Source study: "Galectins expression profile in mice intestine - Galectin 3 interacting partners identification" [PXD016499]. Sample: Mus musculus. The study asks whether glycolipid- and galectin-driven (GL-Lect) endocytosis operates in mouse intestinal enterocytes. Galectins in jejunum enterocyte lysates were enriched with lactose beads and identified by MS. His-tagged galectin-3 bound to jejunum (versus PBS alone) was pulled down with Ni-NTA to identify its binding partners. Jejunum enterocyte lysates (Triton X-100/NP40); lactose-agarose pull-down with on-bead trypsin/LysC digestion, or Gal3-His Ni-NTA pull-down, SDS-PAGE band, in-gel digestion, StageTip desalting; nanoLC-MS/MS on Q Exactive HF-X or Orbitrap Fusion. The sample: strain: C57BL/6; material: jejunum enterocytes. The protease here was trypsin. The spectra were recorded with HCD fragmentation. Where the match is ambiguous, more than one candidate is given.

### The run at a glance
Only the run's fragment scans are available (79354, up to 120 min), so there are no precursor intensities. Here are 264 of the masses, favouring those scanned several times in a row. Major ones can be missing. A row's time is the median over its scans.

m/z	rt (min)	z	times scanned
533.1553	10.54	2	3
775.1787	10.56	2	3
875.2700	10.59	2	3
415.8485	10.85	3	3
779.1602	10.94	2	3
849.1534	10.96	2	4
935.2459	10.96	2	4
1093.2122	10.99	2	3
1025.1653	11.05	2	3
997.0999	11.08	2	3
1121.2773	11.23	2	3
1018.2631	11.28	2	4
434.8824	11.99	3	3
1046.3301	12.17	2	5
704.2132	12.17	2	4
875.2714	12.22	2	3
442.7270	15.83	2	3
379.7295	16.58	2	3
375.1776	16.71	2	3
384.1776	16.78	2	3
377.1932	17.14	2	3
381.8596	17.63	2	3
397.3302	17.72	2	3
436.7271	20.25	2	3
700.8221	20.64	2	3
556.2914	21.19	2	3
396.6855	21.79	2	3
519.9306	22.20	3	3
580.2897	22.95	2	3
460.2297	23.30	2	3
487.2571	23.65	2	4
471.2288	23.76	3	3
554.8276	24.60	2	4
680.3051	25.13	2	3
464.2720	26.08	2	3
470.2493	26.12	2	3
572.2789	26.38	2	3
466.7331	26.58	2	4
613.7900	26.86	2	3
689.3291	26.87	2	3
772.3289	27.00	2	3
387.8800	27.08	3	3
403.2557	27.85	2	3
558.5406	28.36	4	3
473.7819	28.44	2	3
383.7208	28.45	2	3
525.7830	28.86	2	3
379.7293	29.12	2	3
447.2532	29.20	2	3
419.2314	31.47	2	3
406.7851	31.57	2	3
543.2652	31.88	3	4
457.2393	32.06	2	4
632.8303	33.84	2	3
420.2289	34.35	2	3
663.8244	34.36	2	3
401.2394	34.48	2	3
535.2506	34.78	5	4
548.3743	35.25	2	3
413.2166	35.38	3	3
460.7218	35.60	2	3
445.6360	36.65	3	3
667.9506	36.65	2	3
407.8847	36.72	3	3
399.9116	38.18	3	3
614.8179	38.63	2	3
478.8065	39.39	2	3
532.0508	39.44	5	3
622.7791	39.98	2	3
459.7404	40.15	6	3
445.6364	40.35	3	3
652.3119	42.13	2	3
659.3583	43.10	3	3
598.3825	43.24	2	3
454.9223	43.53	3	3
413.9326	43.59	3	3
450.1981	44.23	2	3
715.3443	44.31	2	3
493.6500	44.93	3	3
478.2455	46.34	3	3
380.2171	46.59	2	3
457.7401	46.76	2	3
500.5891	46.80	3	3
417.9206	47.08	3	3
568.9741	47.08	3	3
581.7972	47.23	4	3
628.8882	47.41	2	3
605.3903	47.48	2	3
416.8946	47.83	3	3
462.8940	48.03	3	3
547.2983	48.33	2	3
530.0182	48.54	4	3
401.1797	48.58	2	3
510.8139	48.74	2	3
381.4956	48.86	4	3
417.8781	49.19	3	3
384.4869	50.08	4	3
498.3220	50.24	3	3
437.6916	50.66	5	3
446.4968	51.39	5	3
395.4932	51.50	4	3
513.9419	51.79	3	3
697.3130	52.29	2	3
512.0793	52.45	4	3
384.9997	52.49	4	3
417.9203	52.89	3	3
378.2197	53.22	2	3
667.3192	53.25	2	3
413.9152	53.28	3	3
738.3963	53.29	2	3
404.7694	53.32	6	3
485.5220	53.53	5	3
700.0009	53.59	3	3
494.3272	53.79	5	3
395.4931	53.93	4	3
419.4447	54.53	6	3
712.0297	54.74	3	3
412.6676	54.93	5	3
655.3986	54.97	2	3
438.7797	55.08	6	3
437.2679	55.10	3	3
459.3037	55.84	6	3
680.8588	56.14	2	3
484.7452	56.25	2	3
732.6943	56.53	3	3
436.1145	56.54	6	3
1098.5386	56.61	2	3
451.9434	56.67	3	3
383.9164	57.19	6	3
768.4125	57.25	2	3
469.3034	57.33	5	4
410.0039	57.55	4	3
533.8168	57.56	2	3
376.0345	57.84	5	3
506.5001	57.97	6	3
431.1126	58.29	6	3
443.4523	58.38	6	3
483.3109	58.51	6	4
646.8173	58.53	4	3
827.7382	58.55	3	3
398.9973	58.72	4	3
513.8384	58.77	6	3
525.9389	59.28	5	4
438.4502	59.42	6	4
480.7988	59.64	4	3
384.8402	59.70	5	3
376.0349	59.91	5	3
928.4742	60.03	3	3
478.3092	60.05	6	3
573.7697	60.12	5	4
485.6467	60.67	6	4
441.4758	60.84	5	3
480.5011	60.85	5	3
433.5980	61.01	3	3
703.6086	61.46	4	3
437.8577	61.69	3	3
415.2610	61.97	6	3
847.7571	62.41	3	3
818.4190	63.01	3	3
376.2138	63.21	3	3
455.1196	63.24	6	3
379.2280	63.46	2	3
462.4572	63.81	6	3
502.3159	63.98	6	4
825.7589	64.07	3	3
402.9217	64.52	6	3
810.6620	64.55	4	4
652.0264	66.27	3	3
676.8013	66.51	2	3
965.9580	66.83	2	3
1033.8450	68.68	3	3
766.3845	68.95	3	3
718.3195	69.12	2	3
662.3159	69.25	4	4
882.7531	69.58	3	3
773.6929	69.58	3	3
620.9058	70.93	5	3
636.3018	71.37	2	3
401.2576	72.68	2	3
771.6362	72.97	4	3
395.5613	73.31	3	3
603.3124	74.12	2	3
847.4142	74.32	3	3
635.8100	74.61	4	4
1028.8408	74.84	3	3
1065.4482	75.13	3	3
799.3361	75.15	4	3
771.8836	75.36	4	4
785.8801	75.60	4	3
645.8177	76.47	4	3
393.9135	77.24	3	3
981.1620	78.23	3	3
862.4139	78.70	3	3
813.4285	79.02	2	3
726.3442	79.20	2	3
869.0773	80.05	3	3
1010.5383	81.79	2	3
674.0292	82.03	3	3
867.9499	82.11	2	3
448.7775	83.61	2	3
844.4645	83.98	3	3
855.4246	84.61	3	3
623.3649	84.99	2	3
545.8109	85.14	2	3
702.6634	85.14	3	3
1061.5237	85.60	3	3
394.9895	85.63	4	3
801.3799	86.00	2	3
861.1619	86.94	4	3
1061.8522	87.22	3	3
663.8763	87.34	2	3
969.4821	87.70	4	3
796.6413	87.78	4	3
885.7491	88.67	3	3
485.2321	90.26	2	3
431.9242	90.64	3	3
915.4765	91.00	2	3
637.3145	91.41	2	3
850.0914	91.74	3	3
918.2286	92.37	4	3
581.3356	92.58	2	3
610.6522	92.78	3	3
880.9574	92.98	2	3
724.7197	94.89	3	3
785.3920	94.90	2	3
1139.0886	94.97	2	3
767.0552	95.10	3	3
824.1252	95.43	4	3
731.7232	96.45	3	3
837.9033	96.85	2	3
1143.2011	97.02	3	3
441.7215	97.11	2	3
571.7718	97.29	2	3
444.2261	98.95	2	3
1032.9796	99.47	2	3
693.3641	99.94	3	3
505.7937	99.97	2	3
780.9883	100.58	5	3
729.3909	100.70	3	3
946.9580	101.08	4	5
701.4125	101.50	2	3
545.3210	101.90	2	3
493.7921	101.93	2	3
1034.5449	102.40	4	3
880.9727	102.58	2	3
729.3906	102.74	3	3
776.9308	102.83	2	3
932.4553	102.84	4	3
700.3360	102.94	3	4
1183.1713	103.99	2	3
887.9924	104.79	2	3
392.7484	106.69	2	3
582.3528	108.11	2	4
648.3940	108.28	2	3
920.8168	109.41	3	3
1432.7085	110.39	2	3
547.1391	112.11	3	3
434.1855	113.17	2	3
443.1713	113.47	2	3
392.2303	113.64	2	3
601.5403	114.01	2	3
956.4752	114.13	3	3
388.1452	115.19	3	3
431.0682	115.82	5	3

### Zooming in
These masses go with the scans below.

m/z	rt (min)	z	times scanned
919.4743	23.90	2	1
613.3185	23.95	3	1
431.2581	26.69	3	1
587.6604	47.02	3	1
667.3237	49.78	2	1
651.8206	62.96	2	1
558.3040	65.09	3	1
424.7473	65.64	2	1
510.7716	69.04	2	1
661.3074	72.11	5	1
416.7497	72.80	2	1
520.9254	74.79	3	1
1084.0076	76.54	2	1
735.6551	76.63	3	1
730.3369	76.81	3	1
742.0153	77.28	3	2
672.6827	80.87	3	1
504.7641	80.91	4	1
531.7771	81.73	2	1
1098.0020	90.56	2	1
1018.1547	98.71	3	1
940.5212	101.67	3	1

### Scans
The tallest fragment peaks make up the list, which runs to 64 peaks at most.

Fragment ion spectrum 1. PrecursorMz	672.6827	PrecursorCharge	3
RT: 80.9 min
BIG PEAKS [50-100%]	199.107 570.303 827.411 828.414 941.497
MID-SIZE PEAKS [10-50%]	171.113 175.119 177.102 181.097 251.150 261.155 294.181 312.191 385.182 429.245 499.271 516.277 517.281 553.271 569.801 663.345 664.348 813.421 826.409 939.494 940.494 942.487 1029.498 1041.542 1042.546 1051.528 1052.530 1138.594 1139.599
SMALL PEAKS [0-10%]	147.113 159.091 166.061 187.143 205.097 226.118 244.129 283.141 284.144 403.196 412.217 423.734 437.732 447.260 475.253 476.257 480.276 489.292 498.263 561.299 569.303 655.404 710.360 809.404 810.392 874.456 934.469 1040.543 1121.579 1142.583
Putative peptide: IHKPDPWLSEFLSQYR
Conf.: 90%
Other contenders: nothing close
Peak labels:
m/z 175.12: y1
m/z 553.27: y4
m/z 813.42: y6
m/z 1029.50: y8
m/z 1142.58: y9
m/z 251.15: b2
m/z 874.46: b7
m/z 437.73: b7²⁺
m/z 810.39: y13-H2O²⁺
m/z 159.09: immonium W
Another precursor seems to contribute: GFPTIYFSPANK/2 at m/z 671.35, with y1 147.11, b2 205.10, y2 261.16, b4 403.20, y4 429.25, b5 516.28, y6 663.35, b7 826.41, y8 939.49, y9 1040.54

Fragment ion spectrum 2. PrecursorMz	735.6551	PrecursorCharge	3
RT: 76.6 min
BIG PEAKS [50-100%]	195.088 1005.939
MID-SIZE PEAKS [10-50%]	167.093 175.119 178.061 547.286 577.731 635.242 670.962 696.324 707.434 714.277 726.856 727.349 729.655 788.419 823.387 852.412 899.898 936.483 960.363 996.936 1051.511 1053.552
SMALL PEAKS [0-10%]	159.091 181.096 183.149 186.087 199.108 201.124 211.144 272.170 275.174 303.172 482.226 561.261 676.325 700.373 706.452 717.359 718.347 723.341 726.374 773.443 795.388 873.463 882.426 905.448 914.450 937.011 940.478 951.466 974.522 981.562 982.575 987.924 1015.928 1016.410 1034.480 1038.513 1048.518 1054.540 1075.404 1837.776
Putative peptide: GHPDLQGQPADDIFESIGDR + a calcium ion in place of two protons (+37.947 Da) (site open)
Conf.: 40%
Other contenders: nothing close
Peak labels:
m/z 175.12: y1
m/z 547.29: y5
m/z 676.33: y6
m/z 823.39: y7
m/z 936.48: y8
m/z 1051.51: y9
m/z 899.90: y16²⁺
m/z 1005.94: y18²⁺
m/z 670.96: y18³⁺
m/z 195.09: b2
m/z 577.73: b11²⁺
m/z 635.24: b12²⁺
m/z 1015.93: b19²⁺
m/z 1034.48: y9-NH3
m/z 996.94: y18-H2O²⁺
m/z 167.09: a2
m/z 729.66: precursor-H2O³⁺
m/z 186.09: internal QG
m/z 201.12: internal SI

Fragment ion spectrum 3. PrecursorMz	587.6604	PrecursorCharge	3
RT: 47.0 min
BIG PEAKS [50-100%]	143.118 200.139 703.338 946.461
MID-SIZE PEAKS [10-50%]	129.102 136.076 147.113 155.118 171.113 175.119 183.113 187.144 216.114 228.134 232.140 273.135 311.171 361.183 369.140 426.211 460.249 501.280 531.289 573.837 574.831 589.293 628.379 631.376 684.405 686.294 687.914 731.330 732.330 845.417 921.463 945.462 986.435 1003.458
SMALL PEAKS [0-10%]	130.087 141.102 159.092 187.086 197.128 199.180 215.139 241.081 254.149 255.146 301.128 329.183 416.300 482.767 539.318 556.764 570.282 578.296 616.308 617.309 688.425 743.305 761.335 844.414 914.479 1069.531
Putative peptide: EEQILAAGHKPGLLER
Conf.: 90%
Other contenders: nothing close
Peak labels:
m/z 175.12: y1
m/z 684.41: y6
m/z 539.32: y10²⁺
m/z 574.83: y11²⁺
m/z 631.38: y12²⁺
m/z 687.91: y13²⁺
m/z 241.08: b2-H2O
m/z 369.14: b3-H2O
Another precursor seems to contribute: NITLDDASAPR/2 at m/z 586.80, with b2 228.13, b3 329.18, y5 501.28, y6 616.31, y7 731.33, y8 844.41, y9 945.46

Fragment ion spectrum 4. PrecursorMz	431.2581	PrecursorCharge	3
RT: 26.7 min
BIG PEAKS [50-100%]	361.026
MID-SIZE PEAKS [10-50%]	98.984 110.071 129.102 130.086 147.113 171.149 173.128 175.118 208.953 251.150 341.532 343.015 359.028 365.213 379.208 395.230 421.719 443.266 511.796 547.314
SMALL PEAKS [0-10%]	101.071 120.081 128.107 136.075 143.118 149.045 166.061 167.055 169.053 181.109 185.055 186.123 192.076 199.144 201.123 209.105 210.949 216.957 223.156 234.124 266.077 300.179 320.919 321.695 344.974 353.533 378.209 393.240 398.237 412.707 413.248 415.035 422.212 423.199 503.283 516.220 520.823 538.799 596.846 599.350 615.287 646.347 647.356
Putative peptide: VVAHGVEVAVRR
Conf.: 90%
Other contenders: nothing close
Peak labels:
m/z 175.12: y1
m/z 443.27: y8²⁺
m/z 511.80: y9²⁺
m/z 341.53: y9³⁺
m/z 547.31: y10²⁺
m/z 365.21: y10³⁺
m/z 596.85: y11²⁺
m/z 398.24: y11³⁺
m/z 199.14: b2
m/z 503.28: y9-NH3²⁺
m/z 538.80: y10-NH3²⁺
m/z 171.15: a2
m/z 423.20: internal HGVE
m/z 110.07: immonium H

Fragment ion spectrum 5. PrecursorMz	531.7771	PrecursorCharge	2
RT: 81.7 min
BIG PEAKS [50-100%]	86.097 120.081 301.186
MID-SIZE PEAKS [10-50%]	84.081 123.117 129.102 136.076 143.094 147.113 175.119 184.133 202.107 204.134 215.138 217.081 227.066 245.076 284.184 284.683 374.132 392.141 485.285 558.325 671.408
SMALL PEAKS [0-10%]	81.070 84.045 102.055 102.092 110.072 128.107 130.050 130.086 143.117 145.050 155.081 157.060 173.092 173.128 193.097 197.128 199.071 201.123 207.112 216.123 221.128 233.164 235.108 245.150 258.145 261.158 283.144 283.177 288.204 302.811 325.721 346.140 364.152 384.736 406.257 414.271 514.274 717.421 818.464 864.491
Putative peptide: [Acetyl]-DSFLGSIPGK
Conf.: 80%
Other contenders: nothing close
Peak labels:
m/z 147.11: y1
m/z 204.13: y2
m/z 301.19: y3
m/z 414.27: y4
m/z 558.33: y6
m/z 671.41: y7
m/z 245.08: b2
m/z 392.14: b3
m/z 129.10: y1-H2O
m/z 130.09: y1-NH3
m/z 283.18: y3-H2O
m/z 227.07: b2-H2O
m/z 374.13: b3-H2O
m/z 130.05: a1
m/z 217.08: a2
m/z 364.15: a3
m/z 155.08: internal PG
m/z 173.13: internal SI-CO
m/z 201.12: internal SI
m/z 207.11: internal SF-CO
m/z 233.16: internal FL-CO
m/z 235.11: internal SF
m/z 258.15: internal LGS
m/z 261.16: internal FL
m/z 84.08: immonium K-NH3
m/z 86.10: immonium L/I
m/z 120.08: immonium F

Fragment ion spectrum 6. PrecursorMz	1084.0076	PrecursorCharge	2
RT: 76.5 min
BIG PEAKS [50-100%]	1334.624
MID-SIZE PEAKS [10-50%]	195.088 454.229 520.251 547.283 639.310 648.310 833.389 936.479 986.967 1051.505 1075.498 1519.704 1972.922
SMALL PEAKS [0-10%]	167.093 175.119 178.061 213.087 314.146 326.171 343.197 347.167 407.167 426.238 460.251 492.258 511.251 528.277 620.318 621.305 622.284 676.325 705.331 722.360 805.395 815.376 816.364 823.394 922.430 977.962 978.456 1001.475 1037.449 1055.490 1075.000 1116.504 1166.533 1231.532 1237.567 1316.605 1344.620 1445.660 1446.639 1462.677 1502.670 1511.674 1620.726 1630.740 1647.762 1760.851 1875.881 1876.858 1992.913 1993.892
Putative peptide: GHPDLQGQPADDIFESIGDR
Conf.: 99%
Other contenders: nothing close
Peak labels:
m/z 175.12: y1
m/z 347.17: y3
m/z 460.25: y4
m/z 547.28: y5
m/z 676.33: y6
m/z 823.39: y7
m/z 936.48: y8
m/z 1051.51: y9
m/z 1166.53: y10
m/z 1237.57: y11
m/z 1334.62: y12
m/z 1462.68: y13
m/z 1519.70: y14
m/z 1647.76: y15
m/z 1760.85: y16
m/z 1875.88: y17
m/z 1972.92: y18
m/z 986.97: y18²⁺
m/z 1055.49: y19²⁺
m/z 195.09: b2
m/z 407.17: b4
m/z 520.25: b5
m/z 648.31: b6
m/z 705.33: b7
m/z 833.39: b8
m/z 1001.48: b10
m/z 1116.50: b11
m/z 1231.53: b12
m/z 1344.62: b13
m/z 1620.73: b15
m/z 1316.61: y12-H2O
m/z 1445.66: y13-NH3
m/z 1502.67: y14-NH3
m/z 1630.74: y15-NH3
m/z 977.96: y18-H2O²⁺
m/z 978.46: y18-NH3²⁺
m/z 815.38: b8-H2O
m/z 816.36: b8-NH3
m/z 167.09: a2
m/z 492.26: a5
m/z 620.32: a6
m/z 805.40: a8
m/z 1075.00: precursor-H2O²⁺
m/z 1075.50: precursor-NH3²⁺
m/z 213.09: internal PD
m/z 314.15: internal QGQ
m/z 326.17: internal PDL
m/z 454.23: internal PDLQ
m/z 511.25: internal PDLQG
m/z 639.31: internal PDLQGQ

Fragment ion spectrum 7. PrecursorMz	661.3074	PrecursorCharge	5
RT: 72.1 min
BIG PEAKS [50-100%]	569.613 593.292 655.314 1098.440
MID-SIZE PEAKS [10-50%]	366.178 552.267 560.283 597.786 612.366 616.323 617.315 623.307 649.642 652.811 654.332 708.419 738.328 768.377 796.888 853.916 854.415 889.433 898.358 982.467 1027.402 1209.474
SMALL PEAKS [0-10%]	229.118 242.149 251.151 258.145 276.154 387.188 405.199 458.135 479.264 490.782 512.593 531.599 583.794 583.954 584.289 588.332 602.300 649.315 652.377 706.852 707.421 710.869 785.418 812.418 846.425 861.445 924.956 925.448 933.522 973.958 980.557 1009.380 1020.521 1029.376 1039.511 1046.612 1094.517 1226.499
Putative peptide: HIDIHPENTHILDGNAADLQAEC[Carbamidomethyl]DAFEEK
Conf.: 99%
Other contenders: nothing close
Peak labels:
m/z 276.15: y2
m/z 405.20: y3
m/z 552.27: y4
m/z 623.31: y5
m/z 738.33: y6
m/z 898.36: y7
m/z 1027.40: y8
m/z 1098.44: y9
m/z 1226.50: y10
m/z 251.15: b2
m/z 366.18: b3
m/z 479.26: b4
m/z 616.32: b5
m/z 597.79: b10²⁺
m/z 654.33: b11²⁺
m/z 710.87: b12²⁺
m/z 768.38: b13²⁺
m/z 512.59: b13³⁺
m/z 796.89: b14²⁺
m/z 531.60: b14³⁺
m/z 853.92: b15²⁺
m/z 569.61: b15³⁺
m/z 889.43: b16²⁺
m/z 593.29: b16³⁺
m/z 924.96: b17²⁺
m/z 982.47: b18²⁺
m/z 655.31: b18³⁺
m/z 258.15: y2-H2O
m/z 387.19: y3-H2O
m/z 1009.38: y8-H2O
m/z 1209.47: y10-NH3
m/z 973.96: b18-NH3²⁺
m/z 1094.52: b20-NH3²⁺
m/z 229.12: internal ID
m/z 242.15: internal LQ
m/z 854.42: b15²⁺ isotope

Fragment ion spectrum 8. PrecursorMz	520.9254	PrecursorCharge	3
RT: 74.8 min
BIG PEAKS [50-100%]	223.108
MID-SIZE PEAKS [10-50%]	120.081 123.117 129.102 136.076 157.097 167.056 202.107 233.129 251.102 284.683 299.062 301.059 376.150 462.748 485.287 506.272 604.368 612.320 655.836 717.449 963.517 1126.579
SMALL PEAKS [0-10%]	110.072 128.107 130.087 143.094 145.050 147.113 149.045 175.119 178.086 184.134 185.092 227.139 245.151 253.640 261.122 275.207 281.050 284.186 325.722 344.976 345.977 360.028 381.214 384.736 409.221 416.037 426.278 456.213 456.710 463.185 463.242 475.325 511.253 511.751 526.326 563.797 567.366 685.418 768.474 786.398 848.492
Putative peptide: SYSPYDMLESIKK
Conf.: 99%
Other contenders: nothing close
Peak labels:
m/z 147.11: y1
m/z 275.21: y2
m/z 475.33: y4
m/z 604.37: y5
m/z 717.45: y6
m/z 848.49: y7
m/z 963.52: y8
m/z 1126.58: y9
m/z 563.80: y9²⁺
m/z 612.32: y10²⁺
m/z 655.84: y11²⁺
m/z 251.10: b2
m/z 129.10: y1-H2O
m/z 130.09: y1-NH3
m/z 223.11: a2
m/z 157.10: internal SP-CO
m/z 185.09: internal SP
m/z 233.13: internal PY-CO
m/z 261.12: internal PY
m/z 376.15: internal PYD
m/z 463.19: internal SPYD
m/z 136.08: immonium Y

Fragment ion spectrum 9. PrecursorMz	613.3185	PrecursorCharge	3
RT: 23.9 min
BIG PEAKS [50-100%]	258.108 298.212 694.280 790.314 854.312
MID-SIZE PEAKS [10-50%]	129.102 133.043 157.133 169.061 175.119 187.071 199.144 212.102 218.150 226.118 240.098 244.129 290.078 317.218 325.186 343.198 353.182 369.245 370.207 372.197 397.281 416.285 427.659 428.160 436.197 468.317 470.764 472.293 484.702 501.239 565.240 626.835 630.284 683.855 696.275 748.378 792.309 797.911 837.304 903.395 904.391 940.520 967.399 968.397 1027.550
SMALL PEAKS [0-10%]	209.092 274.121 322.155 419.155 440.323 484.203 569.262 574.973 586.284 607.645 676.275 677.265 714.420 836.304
Putative peptide: DKVENPQSPENKPLRS
Conf.: 99%
Other contenders: nothing close
Peak labels:
m/z 714.42: y6
m/z 940.52: y8
m/z 470.76: y8²⁺
m/z 1027.55: y9
m/z 626.84: y11²⁺
m/z 683.86: y12²⁺
m/z 748.38: y13²⁺
m/z 797.91: y14²⁺
m/z 574.97: y15³⁺
m/z 244.13: b2
m/z 343.20: b3
m/z 586.28: b5
m/z 226.12: b2-H2O
m/z 325.19: b3-H2O
m/z 569.26: b5-NH3
m/z 607.65: precursor-NH3³⁺

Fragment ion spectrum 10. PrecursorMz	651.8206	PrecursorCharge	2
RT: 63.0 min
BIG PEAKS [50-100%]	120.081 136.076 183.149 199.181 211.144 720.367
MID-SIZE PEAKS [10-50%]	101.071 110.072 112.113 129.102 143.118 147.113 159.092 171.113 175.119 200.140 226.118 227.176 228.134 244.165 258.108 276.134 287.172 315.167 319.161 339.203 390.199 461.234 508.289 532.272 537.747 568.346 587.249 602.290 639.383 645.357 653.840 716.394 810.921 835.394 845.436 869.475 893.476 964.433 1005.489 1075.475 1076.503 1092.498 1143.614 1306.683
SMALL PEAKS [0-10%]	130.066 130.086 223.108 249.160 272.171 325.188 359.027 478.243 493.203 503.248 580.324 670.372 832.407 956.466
Putative peptide: [Delta:H(2)C(2)]-LAQEDPDYGLR
Conf.: 85%
Other contenders: nothing close
Peak labels:
m/z 175.12: y1
m/z 508.29: y4
m/z 720.37: y6
m/z 835.39: y7
m/z 964.43: y8
m/z 1092.50: y9
m/z 211.14: b2
m/z 339.20: b3
m/z 1075.48: y9-NH3
m/z 537.75: y9-H2O²⁺
m/z 112.11: a1
m/z 183.15: a2
m/z 101.07: immonium Q
m/z 136.08: immonium Y

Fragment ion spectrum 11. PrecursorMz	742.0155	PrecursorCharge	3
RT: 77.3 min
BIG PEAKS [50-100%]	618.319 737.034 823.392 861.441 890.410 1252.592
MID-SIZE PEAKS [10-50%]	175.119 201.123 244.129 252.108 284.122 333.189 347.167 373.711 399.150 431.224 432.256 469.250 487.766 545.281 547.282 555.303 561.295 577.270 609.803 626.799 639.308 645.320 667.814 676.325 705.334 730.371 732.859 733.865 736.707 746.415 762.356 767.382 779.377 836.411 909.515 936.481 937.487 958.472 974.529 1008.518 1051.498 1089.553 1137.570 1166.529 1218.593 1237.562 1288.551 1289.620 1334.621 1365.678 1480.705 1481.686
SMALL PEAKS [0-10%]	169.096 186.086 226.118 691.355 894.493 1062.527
Compared with scan 6, the neutral mass is about 57.02 Da heavier. Recurring here: scan 6's y5, y6, y7, y8, y9, y10, y11 and y12. Shifted by that mass: scan 6's b2 to 252.11, b5 to 577.27, b6 to 705.33, b7 to 762.36, b8 to 890.41.
Putative peptide: [Carbamidomethyl]-GHPDLQGQPADDIFESIGDR
Conf.: 50%
Other contenders: GH[Carbamidomethyl]PDLQGQPADDIFESIGDR (confidence 20%)
Peak labels for the leading candidate:
m/z 175.12: y1
m/z 347.17: y3
m/z 547.28: y5
m/z 676.33: y6
m/z 823.39: y7
m/z 936.48: y8
m/z 1051.50: y9
m/z 1166.53: y10
m/z 1237.56: y11
m/z 1334.62: y12
m/z 667.81: y12²⁺
m/z 252.11: b2
m/z 577.27: b5
m/z 705.33: b6
m/z 762.36: b7
m/z 890.41: b8
m/z 1288.55: b12
m/z 284.12: internal PAD
m/z 399.15: internal PADD
m/z 639.31: internal PDLQGQ

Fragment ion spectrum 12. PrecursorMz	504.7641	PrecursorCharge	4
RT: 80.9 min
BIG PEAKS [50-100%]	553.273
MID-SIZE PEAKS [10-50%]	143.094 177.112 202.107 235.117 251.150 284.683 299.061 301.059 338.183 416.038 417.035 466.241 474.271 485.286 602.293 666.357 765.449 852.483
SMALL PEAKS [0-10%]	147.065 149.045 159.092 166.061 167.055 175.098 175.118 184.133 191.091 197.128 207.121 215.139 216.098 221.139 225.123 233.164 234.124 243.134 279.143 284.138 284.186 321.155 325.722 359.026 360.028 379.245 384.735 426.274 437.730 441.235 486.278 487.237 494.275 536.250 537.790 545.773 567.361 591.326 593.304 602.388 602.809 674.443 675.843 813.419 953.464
Same neutral mass as scan 1, at another charge and at about the same time. The peaks in common include scan 1's b2, b7²⁺, y1, y4 and y6.
Putative peptide: IHKPDPWLSEFLSQYR
Conf.: 99%
Other contenders: nothing close
Peak labels:
m/z 175.12: y1
m/z 338.18: y2
m/z 466.24: y3
m/z 553.27: y4
m/z 666.36: y5
m/z 813.42: y6
m/z 251.15: b2
m/z 379.25: b3
m/z 591.33: b5
m/z 437.73: b7²⁺
m/z 494.28: b8²⁺
m/z 537.79: b9²⁺
m/z 675.84: b11²⁺
m/z 321.16: y2-NH3
m/z 536.25: y4-NH3
m/z 593.30: b10-H2O²⁺
m/z 159.09: immonium W

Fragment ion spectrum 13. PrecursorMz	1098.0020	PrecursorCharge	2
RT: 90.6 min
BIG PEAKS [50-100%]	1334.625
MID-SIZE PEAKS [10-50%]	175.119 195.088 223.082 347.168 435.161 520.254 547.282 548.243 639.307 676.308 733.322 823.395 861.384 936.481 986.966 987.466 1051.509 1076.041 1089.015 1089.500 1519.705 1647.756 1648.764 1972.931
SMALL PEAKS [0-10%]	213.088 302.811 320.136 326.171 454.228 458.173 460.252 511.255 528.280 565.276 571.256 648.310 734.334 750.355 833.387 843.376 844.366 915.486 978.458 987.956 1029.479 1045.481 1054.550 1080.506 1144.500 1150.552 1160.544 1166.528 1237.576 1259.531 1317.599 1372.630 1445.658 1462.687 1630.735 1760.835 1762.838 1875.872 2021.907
Against scan 6, this peptide measures about 27.99 Da heavier. Recurring here: that scan's y11, y12, y13, y15, y16, y17, y18 and y18²⁺. Shifted by that mass: that scan's b2 to 223.08, b4 to 435.16, b5 to 548.24, b6 to 676.31, b7 to 733.32.
Putative peptide: [Formyl]-GHPDLQGQPADDIFESIGDR
Conf.: 85%
Other contenders: nothing close
Peak labels:
m/z 175.12: y1
m/z 347.17: y3
m/z 460.25: y4
m/z 547.28: y5
m/z 823.40: y7
m/z 936.48: y8
m/z 1051.51: y9
m/z 1166.53: y10
m/z 1237.58: y11
m/z 1334.63: y12
m/z 1462.69: y13
m/z 1647.76: y15
m/z 1760.84: y16
m/z 1875.87: y17
m/z 1972.93: y18
m/z 986.97: y18²⁺
m/z 223.08: b2
m/z 320.14: b3
m/z 435.16: b4
m/z 548.24: b5
m/z 676.31: b6
m/z 733.32: b7
m/z 861.38: b8
m/z 1029.48: b10
m/z 1144.50: b11
m/z 1259.53: b12
m/z 1372.63: b13
m/z 1519.71: b14
m/z 1317.60: y12-NH3
m/z 1445.66: y13-NH3
m/z 978.46: y18-NH3²⁺
m/z 843.38: b8-H2O
m/z 844.37: b8-NH3
m/z 1630.74: b15-H2O
m/z 195.09: a2
m/z 520.25: a5
m/z 648.31: a6
m/z 833.39: a8
m/z 1089.02: precursor-H2O²⁺
m/z 1089.50: precursor-NH3²⁺
m/z 213.09: internal PD
m/z 326.17: internal PDL
m/z 454.23: internal PDLQ
m/z 511.26: internal PDLQG
m/z 639.31: internal PDLQGQ
m/z 987.47: y18²⁺ isotope
m/z 1648.76: y15 isotope

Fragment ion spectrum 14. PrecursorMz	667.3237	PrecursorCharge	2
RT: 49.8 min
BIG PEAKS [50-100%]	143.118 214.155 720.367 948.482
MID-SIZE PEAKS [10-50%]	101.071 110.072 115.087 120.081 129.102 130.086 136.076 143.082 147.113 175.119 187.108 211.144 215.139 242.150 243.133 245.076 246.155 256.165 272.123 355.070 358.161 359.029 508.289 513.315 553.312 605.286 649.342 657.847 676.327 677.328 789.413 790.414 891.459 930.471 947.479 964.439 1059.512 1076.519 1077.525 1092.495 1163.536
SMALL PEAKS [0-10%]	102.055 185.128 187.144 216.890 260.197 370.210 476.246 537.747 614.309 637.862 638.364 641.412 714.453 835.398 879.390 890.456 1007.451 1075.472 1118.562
Compared with scan 10, the neutral mass is about 31.01 Da heavier. The peaks in common include that scan's y1, y4, y6, y7, y8 and y9. Shifted by that mass: that scan's b2 to 242.15, b3 to 370.21.
Putative peptide: [Carbamidomethyl]-LAQEDPDYGLR
Conf.: 80%
Other contenders: nothing close
Peak labels:
m/z 175.12: y1
m/z 508.29: y4
m/z 720.37: y6
m/z 835.40: y7
m/z 964.44: y8
m/z 1092.50: y9
m/z 1163.54: y10
m/z 242.15: b2
m/z 370.21: b3
m/z 1075.47: y9-NH3
m/z 537.75: y9-H2O²⁺
m/z 143.12: a1
m/z 214.16: a2
m/z 101.07: immonium Q
m/z 102.06: immonium E
m/z 136.08: immonium Y

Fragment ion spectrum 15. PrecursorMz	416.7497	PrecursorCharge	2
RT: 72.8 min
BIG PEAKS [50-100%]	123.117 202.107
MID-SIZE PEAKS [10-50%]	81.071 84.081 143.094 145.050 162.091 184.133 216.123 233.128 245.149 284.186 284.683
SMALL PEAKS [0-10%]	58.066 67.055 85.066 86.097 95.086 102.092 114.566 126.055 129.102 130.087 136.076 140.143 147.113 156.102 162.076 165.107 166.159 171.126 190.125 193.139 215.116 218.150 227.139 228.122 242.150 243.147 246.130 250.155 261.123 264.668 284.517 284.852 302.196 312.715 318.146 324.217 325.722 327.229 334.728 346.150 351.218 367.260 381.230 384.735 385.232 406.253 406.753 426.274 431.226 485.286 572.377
Putative peptide: [Delta:H(2)C(2)]-AYGLALAK
Conf.: 40%
Other contenders: nothing close
Peak labels:
m/z 147.11: y1
m/z 218.15: y2
m/z 572.38: y6
m/z 261.12: b2
m/z 318.15: b3
m/z 431.23: b4
m/z 129.10: y1-H2O
m/z 130.09: y1-NH3
m/z 233.13: a2
m/z 84.08: immonium K-NH3
m/z 86.10: immonium L/I
m/z 136.08: immonium Y

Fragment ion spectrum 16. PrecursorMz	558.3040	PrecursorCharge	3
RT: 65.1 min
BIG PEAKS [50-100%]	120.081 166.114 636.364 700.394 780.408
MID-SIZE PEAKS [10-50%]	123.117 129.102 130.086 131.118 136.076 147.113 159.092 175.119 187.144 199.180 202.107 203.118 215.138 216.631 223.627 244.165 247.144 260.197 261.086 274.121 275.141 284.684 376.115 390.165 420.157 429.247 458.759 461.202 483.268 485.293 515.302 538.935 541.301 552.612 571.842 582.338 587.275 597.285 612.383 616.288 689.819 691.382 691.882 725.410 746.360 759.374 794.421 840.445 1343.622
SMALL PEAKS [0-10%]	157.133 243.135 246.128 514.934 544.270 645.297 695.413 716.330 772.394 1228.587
Putative peptide: IC[Carbamidomethyl]QELIAAAQPFRR
Conf.: 99%
Other contenders: nothing close
Peak labels:
m/z 175.12: y1
m/z 166.11: y2²⁺
m/z 458.76: y8²⁺
m/z 515.30: y9²⁺
m/z 571.84: y10²⁺
m/z 636.36: y11²⁺
m/z 700.39: y12²⁺
m/z 780.41: y13²⁺
m/z 274.12: b2
m/z 691.38: y12-H2O²⁺
m/z 691.88: y12-NH3²⁺
m/z 246.13: a2
m/z 120.08: immonium F

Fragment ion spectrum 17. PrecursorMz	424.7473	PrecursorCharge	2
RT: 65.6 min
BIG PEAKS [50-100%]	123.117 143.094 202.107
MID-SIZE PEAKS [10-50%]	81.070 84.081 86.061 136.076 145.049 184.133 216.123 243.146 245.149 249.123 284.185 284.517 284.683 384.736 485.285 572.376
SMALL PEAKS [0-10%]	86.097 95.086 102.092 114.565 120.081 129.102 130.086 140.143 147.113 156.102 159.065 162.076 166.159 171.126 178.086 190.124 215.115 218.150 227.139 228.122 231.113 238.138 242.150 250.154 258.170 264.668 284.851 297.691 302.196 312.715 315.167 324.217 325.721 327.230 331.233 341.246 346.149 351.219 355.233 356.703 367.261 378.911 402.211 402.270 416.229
Putative peptide: [Acetyl]-AYGLALAK
Conf.: 40%
Other contenders: nothing close
Peak labels:
m/z 147.11: y1
m/z 218.15: y2
m/z 331.23: y3
m/z 402.27: y4
m/z 572.38: y6
m/z 129.10: y1-H2O
m/z 130.09: y1-NH3
m/z 86.06: a1
m/z 249.12: a2
m/z 84.08: immonium K-NH3
m/z 86.10: immonium L/I
m/z 136.08: immonium Y

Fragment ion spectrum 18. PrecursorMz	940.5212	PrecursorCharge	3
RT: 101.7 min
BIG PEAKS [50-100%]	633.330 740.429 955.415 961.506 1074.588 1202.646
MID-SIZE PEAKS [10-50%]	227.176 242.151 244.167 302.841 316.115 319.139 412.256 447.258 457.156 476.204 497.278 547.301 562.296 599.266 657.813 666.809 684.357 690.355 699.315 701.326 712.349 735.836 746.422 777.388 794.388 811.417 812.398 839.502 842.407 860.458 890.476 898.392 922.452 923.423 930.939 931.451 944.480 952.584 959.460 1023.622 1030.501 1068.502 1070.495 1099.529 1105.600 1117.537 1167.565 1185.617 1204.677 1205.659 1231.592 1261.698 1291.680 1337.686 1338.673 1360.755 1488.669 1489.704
Putative peptide: VLQAIDSIHQVGVYC[Carbamidomethyl]LALVPANTLPK
Conf.: 90%
Other contenders: nothing close
Peak labels:
m/z 244.17: y2
m/z 740.43: y7
m/z 839.50: y8
m/z 952.58: y9
m/z 1023.62: y10
m/z 412.26: b4
m/z 1105.60: b10
m/z 1204.68: b11
m/z 1261.70: b12
m/z 1360.76: b13
m/z 890.48: b16-NH3²⁺

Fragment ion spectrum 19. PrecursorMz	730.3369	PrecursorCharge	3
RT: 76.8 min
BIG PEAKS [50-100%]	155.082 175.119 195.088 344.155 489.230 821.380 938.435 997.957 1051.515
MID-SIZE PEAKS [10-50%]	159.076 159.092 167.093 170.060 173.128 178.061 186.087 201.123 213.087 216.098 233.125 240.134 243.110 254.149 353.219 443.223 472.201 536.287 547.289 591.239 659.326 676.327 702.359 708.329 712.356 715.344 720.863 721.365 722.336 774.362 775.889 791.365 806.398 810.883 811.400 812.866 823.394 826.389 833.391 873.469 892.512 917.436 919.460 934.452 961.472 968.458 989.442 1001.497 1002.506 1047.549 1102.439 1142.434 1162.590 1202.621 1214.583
Putative peptide: GHPDLQGQPADDIFESIGDR + a sodium ion in place of a proton (+21.982 Da) (site open)
Conf.: 40%
Other contenders: nothing close
Peak labels:
m/z 175.12: y1
m/z 547.29: y5
m/z 676.33: y6
m/z 823.39: y7
m/z 1051.52: y9
m/z 997.96: y18²⁺
m/z 195.09: b2
m/z 833.39: b8
m/z 443.22: y4-NH3
m/z 919.46: y8-NH3
m/z 989.44: y18-NH3²⁺
m/z 167.09: a2

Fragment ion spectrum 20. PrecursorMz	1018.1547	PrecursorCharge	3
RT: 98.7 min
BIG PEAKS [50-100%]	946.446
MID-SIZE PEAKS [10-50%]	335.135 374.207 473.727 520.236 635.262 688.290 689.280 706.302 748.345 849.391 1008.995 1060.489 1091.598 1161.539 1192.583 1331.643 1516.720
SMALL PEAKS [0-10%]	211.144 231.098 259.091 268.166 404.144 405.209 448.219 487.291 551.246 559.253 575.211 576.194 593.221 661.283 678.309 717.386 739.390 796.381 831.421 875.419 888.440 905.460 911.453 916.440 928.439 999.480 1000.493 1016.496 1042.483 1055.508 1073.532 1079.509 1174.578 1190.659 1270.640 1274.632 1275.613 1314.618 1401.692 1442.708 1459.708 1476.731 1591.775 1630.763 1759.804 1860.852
Putative peptide: EEYGNIPIYITENGQGLTNPTLDDTER
Conf.: 99%
Other contenders: nothing close
Peak labels:
m/z 405.21: y3
m/z 520.24: y4
m/z 635.26: y5
m/z 748.35: y6
m/z 849.39: y7
m/z 946.45: y8
m/z 473.73: y8²⁺
m/z 1060.49: y9
m/z 1161.54: y10
m/z 1331.64: y12
m/z 1459.71: y13
m/z 1516.72: y14
m/z 1630.76: y15
m/z 1759.80: y16
m/z 1860.85: y17
m/z 259.09: b2
m/z 593.22: b5
m/z 706.30: b6
m/z 916.44: b8
m/z 1079.51: b9
m/z 1192.58: b10
m/z 928.44: y8-H2O
m/z 1042.48: y9-H2O
m/z 1314.62: y12-NH3
m/z 404.14: b3-H2O
m/z 575.21: b5-H2O
m/z 576.19: b5-NH3
m/z 688.29: b6-H2O
m/z 689.28: b6-NH3
m/z 1174.58: b10-H2O
m/z 1275.61: b11-H2O
m/z 231.10: a2
m/z 678.31: a6
m/z 888.44: a8
m/z 211.14: internal IP
m/z 335.14: internal YGN
m/z 374.21: internal PIY
m/z 448.22: internal YGNI
m/z 487.29: internal IPIY

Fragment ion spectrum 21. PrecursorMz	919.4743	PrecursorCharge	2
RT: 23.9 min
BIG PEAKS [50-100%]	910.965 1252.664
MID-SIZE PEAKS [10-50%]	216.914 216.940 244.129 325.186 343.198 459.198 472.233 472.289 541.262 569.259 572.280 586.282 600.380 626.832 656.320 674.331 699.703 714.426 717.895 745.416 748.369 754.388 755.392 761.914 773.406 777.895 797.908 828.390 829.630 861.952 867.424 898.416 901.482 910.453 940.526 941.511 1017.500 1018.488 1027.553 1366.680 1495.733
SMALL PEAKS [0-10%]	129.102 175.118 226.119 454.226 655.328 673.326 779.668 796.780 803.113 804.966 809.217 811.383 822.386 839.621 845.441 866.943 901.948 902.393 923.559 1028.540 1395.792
Same neutral mass as scan 9, at another charge and at about the same time. The peaks in common include that scan's b3, b5, y6, y8, y9, y11²⁺, y13²⁺ and y14²⁺.
Putative peptide: DKVENPQSPENKPLRS
Conf.: 99%
Other contenders: nothing close
Peak labels:
m/z 472.29: y4
m/z 600.38: y5
m/z 714.43: y6
m/z 940.53: y8
m/z 1027.55: y9
m/z 1252.66: y11
m/z 626.83: y11²⁺
m/z 1495.73: y13
m/z 748.37: y13²⁺
m/z 797.91: y14²⁺
m/z 861.95: y15²⁺
m/z 244.13: b2
m/z 343.20: b3
m/z 472.23: b4
m/z 586.28: b5
m/z 811.38: b7
m/z 898.42: b8
m/z 1366.68: b12
m/z 866.94: b15²⁺
m/z 226.12: b2-H2O
m/z 325.19: b3-H2O
m/z 454.23: b4-H2O
m/z 569.26: b5-NH3
m/z 910.45: precursor-H2O²⁺
m/z 910.97: precursor-NH3²⁺

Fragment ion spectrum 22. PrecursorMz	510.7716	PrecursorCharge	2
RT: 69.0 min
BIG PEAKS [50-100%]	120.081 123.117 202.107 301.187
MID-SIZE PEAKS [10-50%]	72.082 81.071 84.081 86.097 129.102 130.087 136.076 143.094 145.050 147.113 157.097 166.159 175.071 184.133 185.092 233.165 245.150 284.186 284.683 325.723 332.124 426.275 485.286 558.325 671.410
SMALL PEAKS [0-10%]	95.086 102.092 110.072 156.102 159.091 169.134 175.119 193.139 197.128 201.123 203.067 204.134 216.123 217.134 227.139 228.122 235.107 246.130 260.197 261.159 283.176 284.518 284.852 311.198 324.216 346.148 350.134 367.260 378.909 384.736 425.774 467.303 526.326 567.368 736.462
Putative peptide: DSFLGSIPGK
Conf.: 99%
Other contenders: nothing close
Peak labels:
m/z 147.11: y1
m/z 204.13: y2
m/z 301.19: y3
m/z 558.33: y6
m/z 671.41: y7
m/z 203.07: b2
m/z 350.13: b3
m/z 129.10: y1-H2O
m/z 130.09: y1-NH3
m/z 283.18: y3-H2O
m/z 332.12: b3-H2O
m/z 175.07: a2
m/z 84.08: immonium K-NH3
m/z 86.10: immonium L/I
m/z 120.08: immonium F

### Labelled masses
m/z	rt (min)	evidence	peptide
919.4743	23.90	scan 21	DKVENPQSPENKPLRS
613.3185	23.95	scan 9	DKVENPQSPENKPLRS
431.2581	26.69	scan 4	VVAHGVEVAVRR
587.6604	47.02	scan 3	EEQILAAGHKPGLLER
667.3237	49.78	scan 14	[Carbamidomethyl]-LAQEDPDYGLR (uncertain)
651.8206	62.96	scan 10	[Delta:H(2)C(2)]-LAQEDPDYGLR
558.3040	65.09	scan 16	IC[Carbamidomethyl]QELIAAAQPFRR
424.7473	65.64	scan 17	[Acetyl]-AYGLALAK (only a guess)
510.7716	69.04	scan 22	DSFLGSIPGK
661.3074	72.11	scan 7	HIDIHPENTHILDGNAADLQAEC[Carbamidomethyl]DAFEEK
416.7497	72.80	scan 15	[Delta:H(2)C(2)]-AYGLALAK (only a guess)
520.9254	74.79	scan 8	SYSPYDMLESIKK
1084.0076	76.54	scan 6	GHPDLQGQPADDIFESIGDR
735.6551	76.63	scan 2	GHPDLQGQPADDIFESIGDR and a calcium ion in place of two protons (+37.947 Da), position not fixed by the fragments (only a guess)
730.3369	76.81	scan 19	GHPDLQGQPADDIFESIGDR plus a sodium ion in place of a proton (+21.982 Da), site not determined (only a guess)
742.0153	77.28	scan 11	[Carbamidomethyl]-GHPDLQGQPADDIFESIGDR (uncertain)
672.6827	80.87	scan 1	IHKPDPWLSEFLSQYR
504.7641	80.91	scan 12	IHKPDPWLSEFLSQYR
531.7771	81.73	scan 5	[Acetyl]-DSFLGSIPGK (uncertain)
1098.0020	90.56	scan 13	[Formyl]-GHPDLQGQPADDIFESIGDR
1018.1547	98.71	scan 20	EEYGNIPIYITENGQGLTNPTLDDTER
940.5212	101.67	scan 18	VLQAIDSIHQVGVYC[Carbamidomethyl]LALVPANTLPK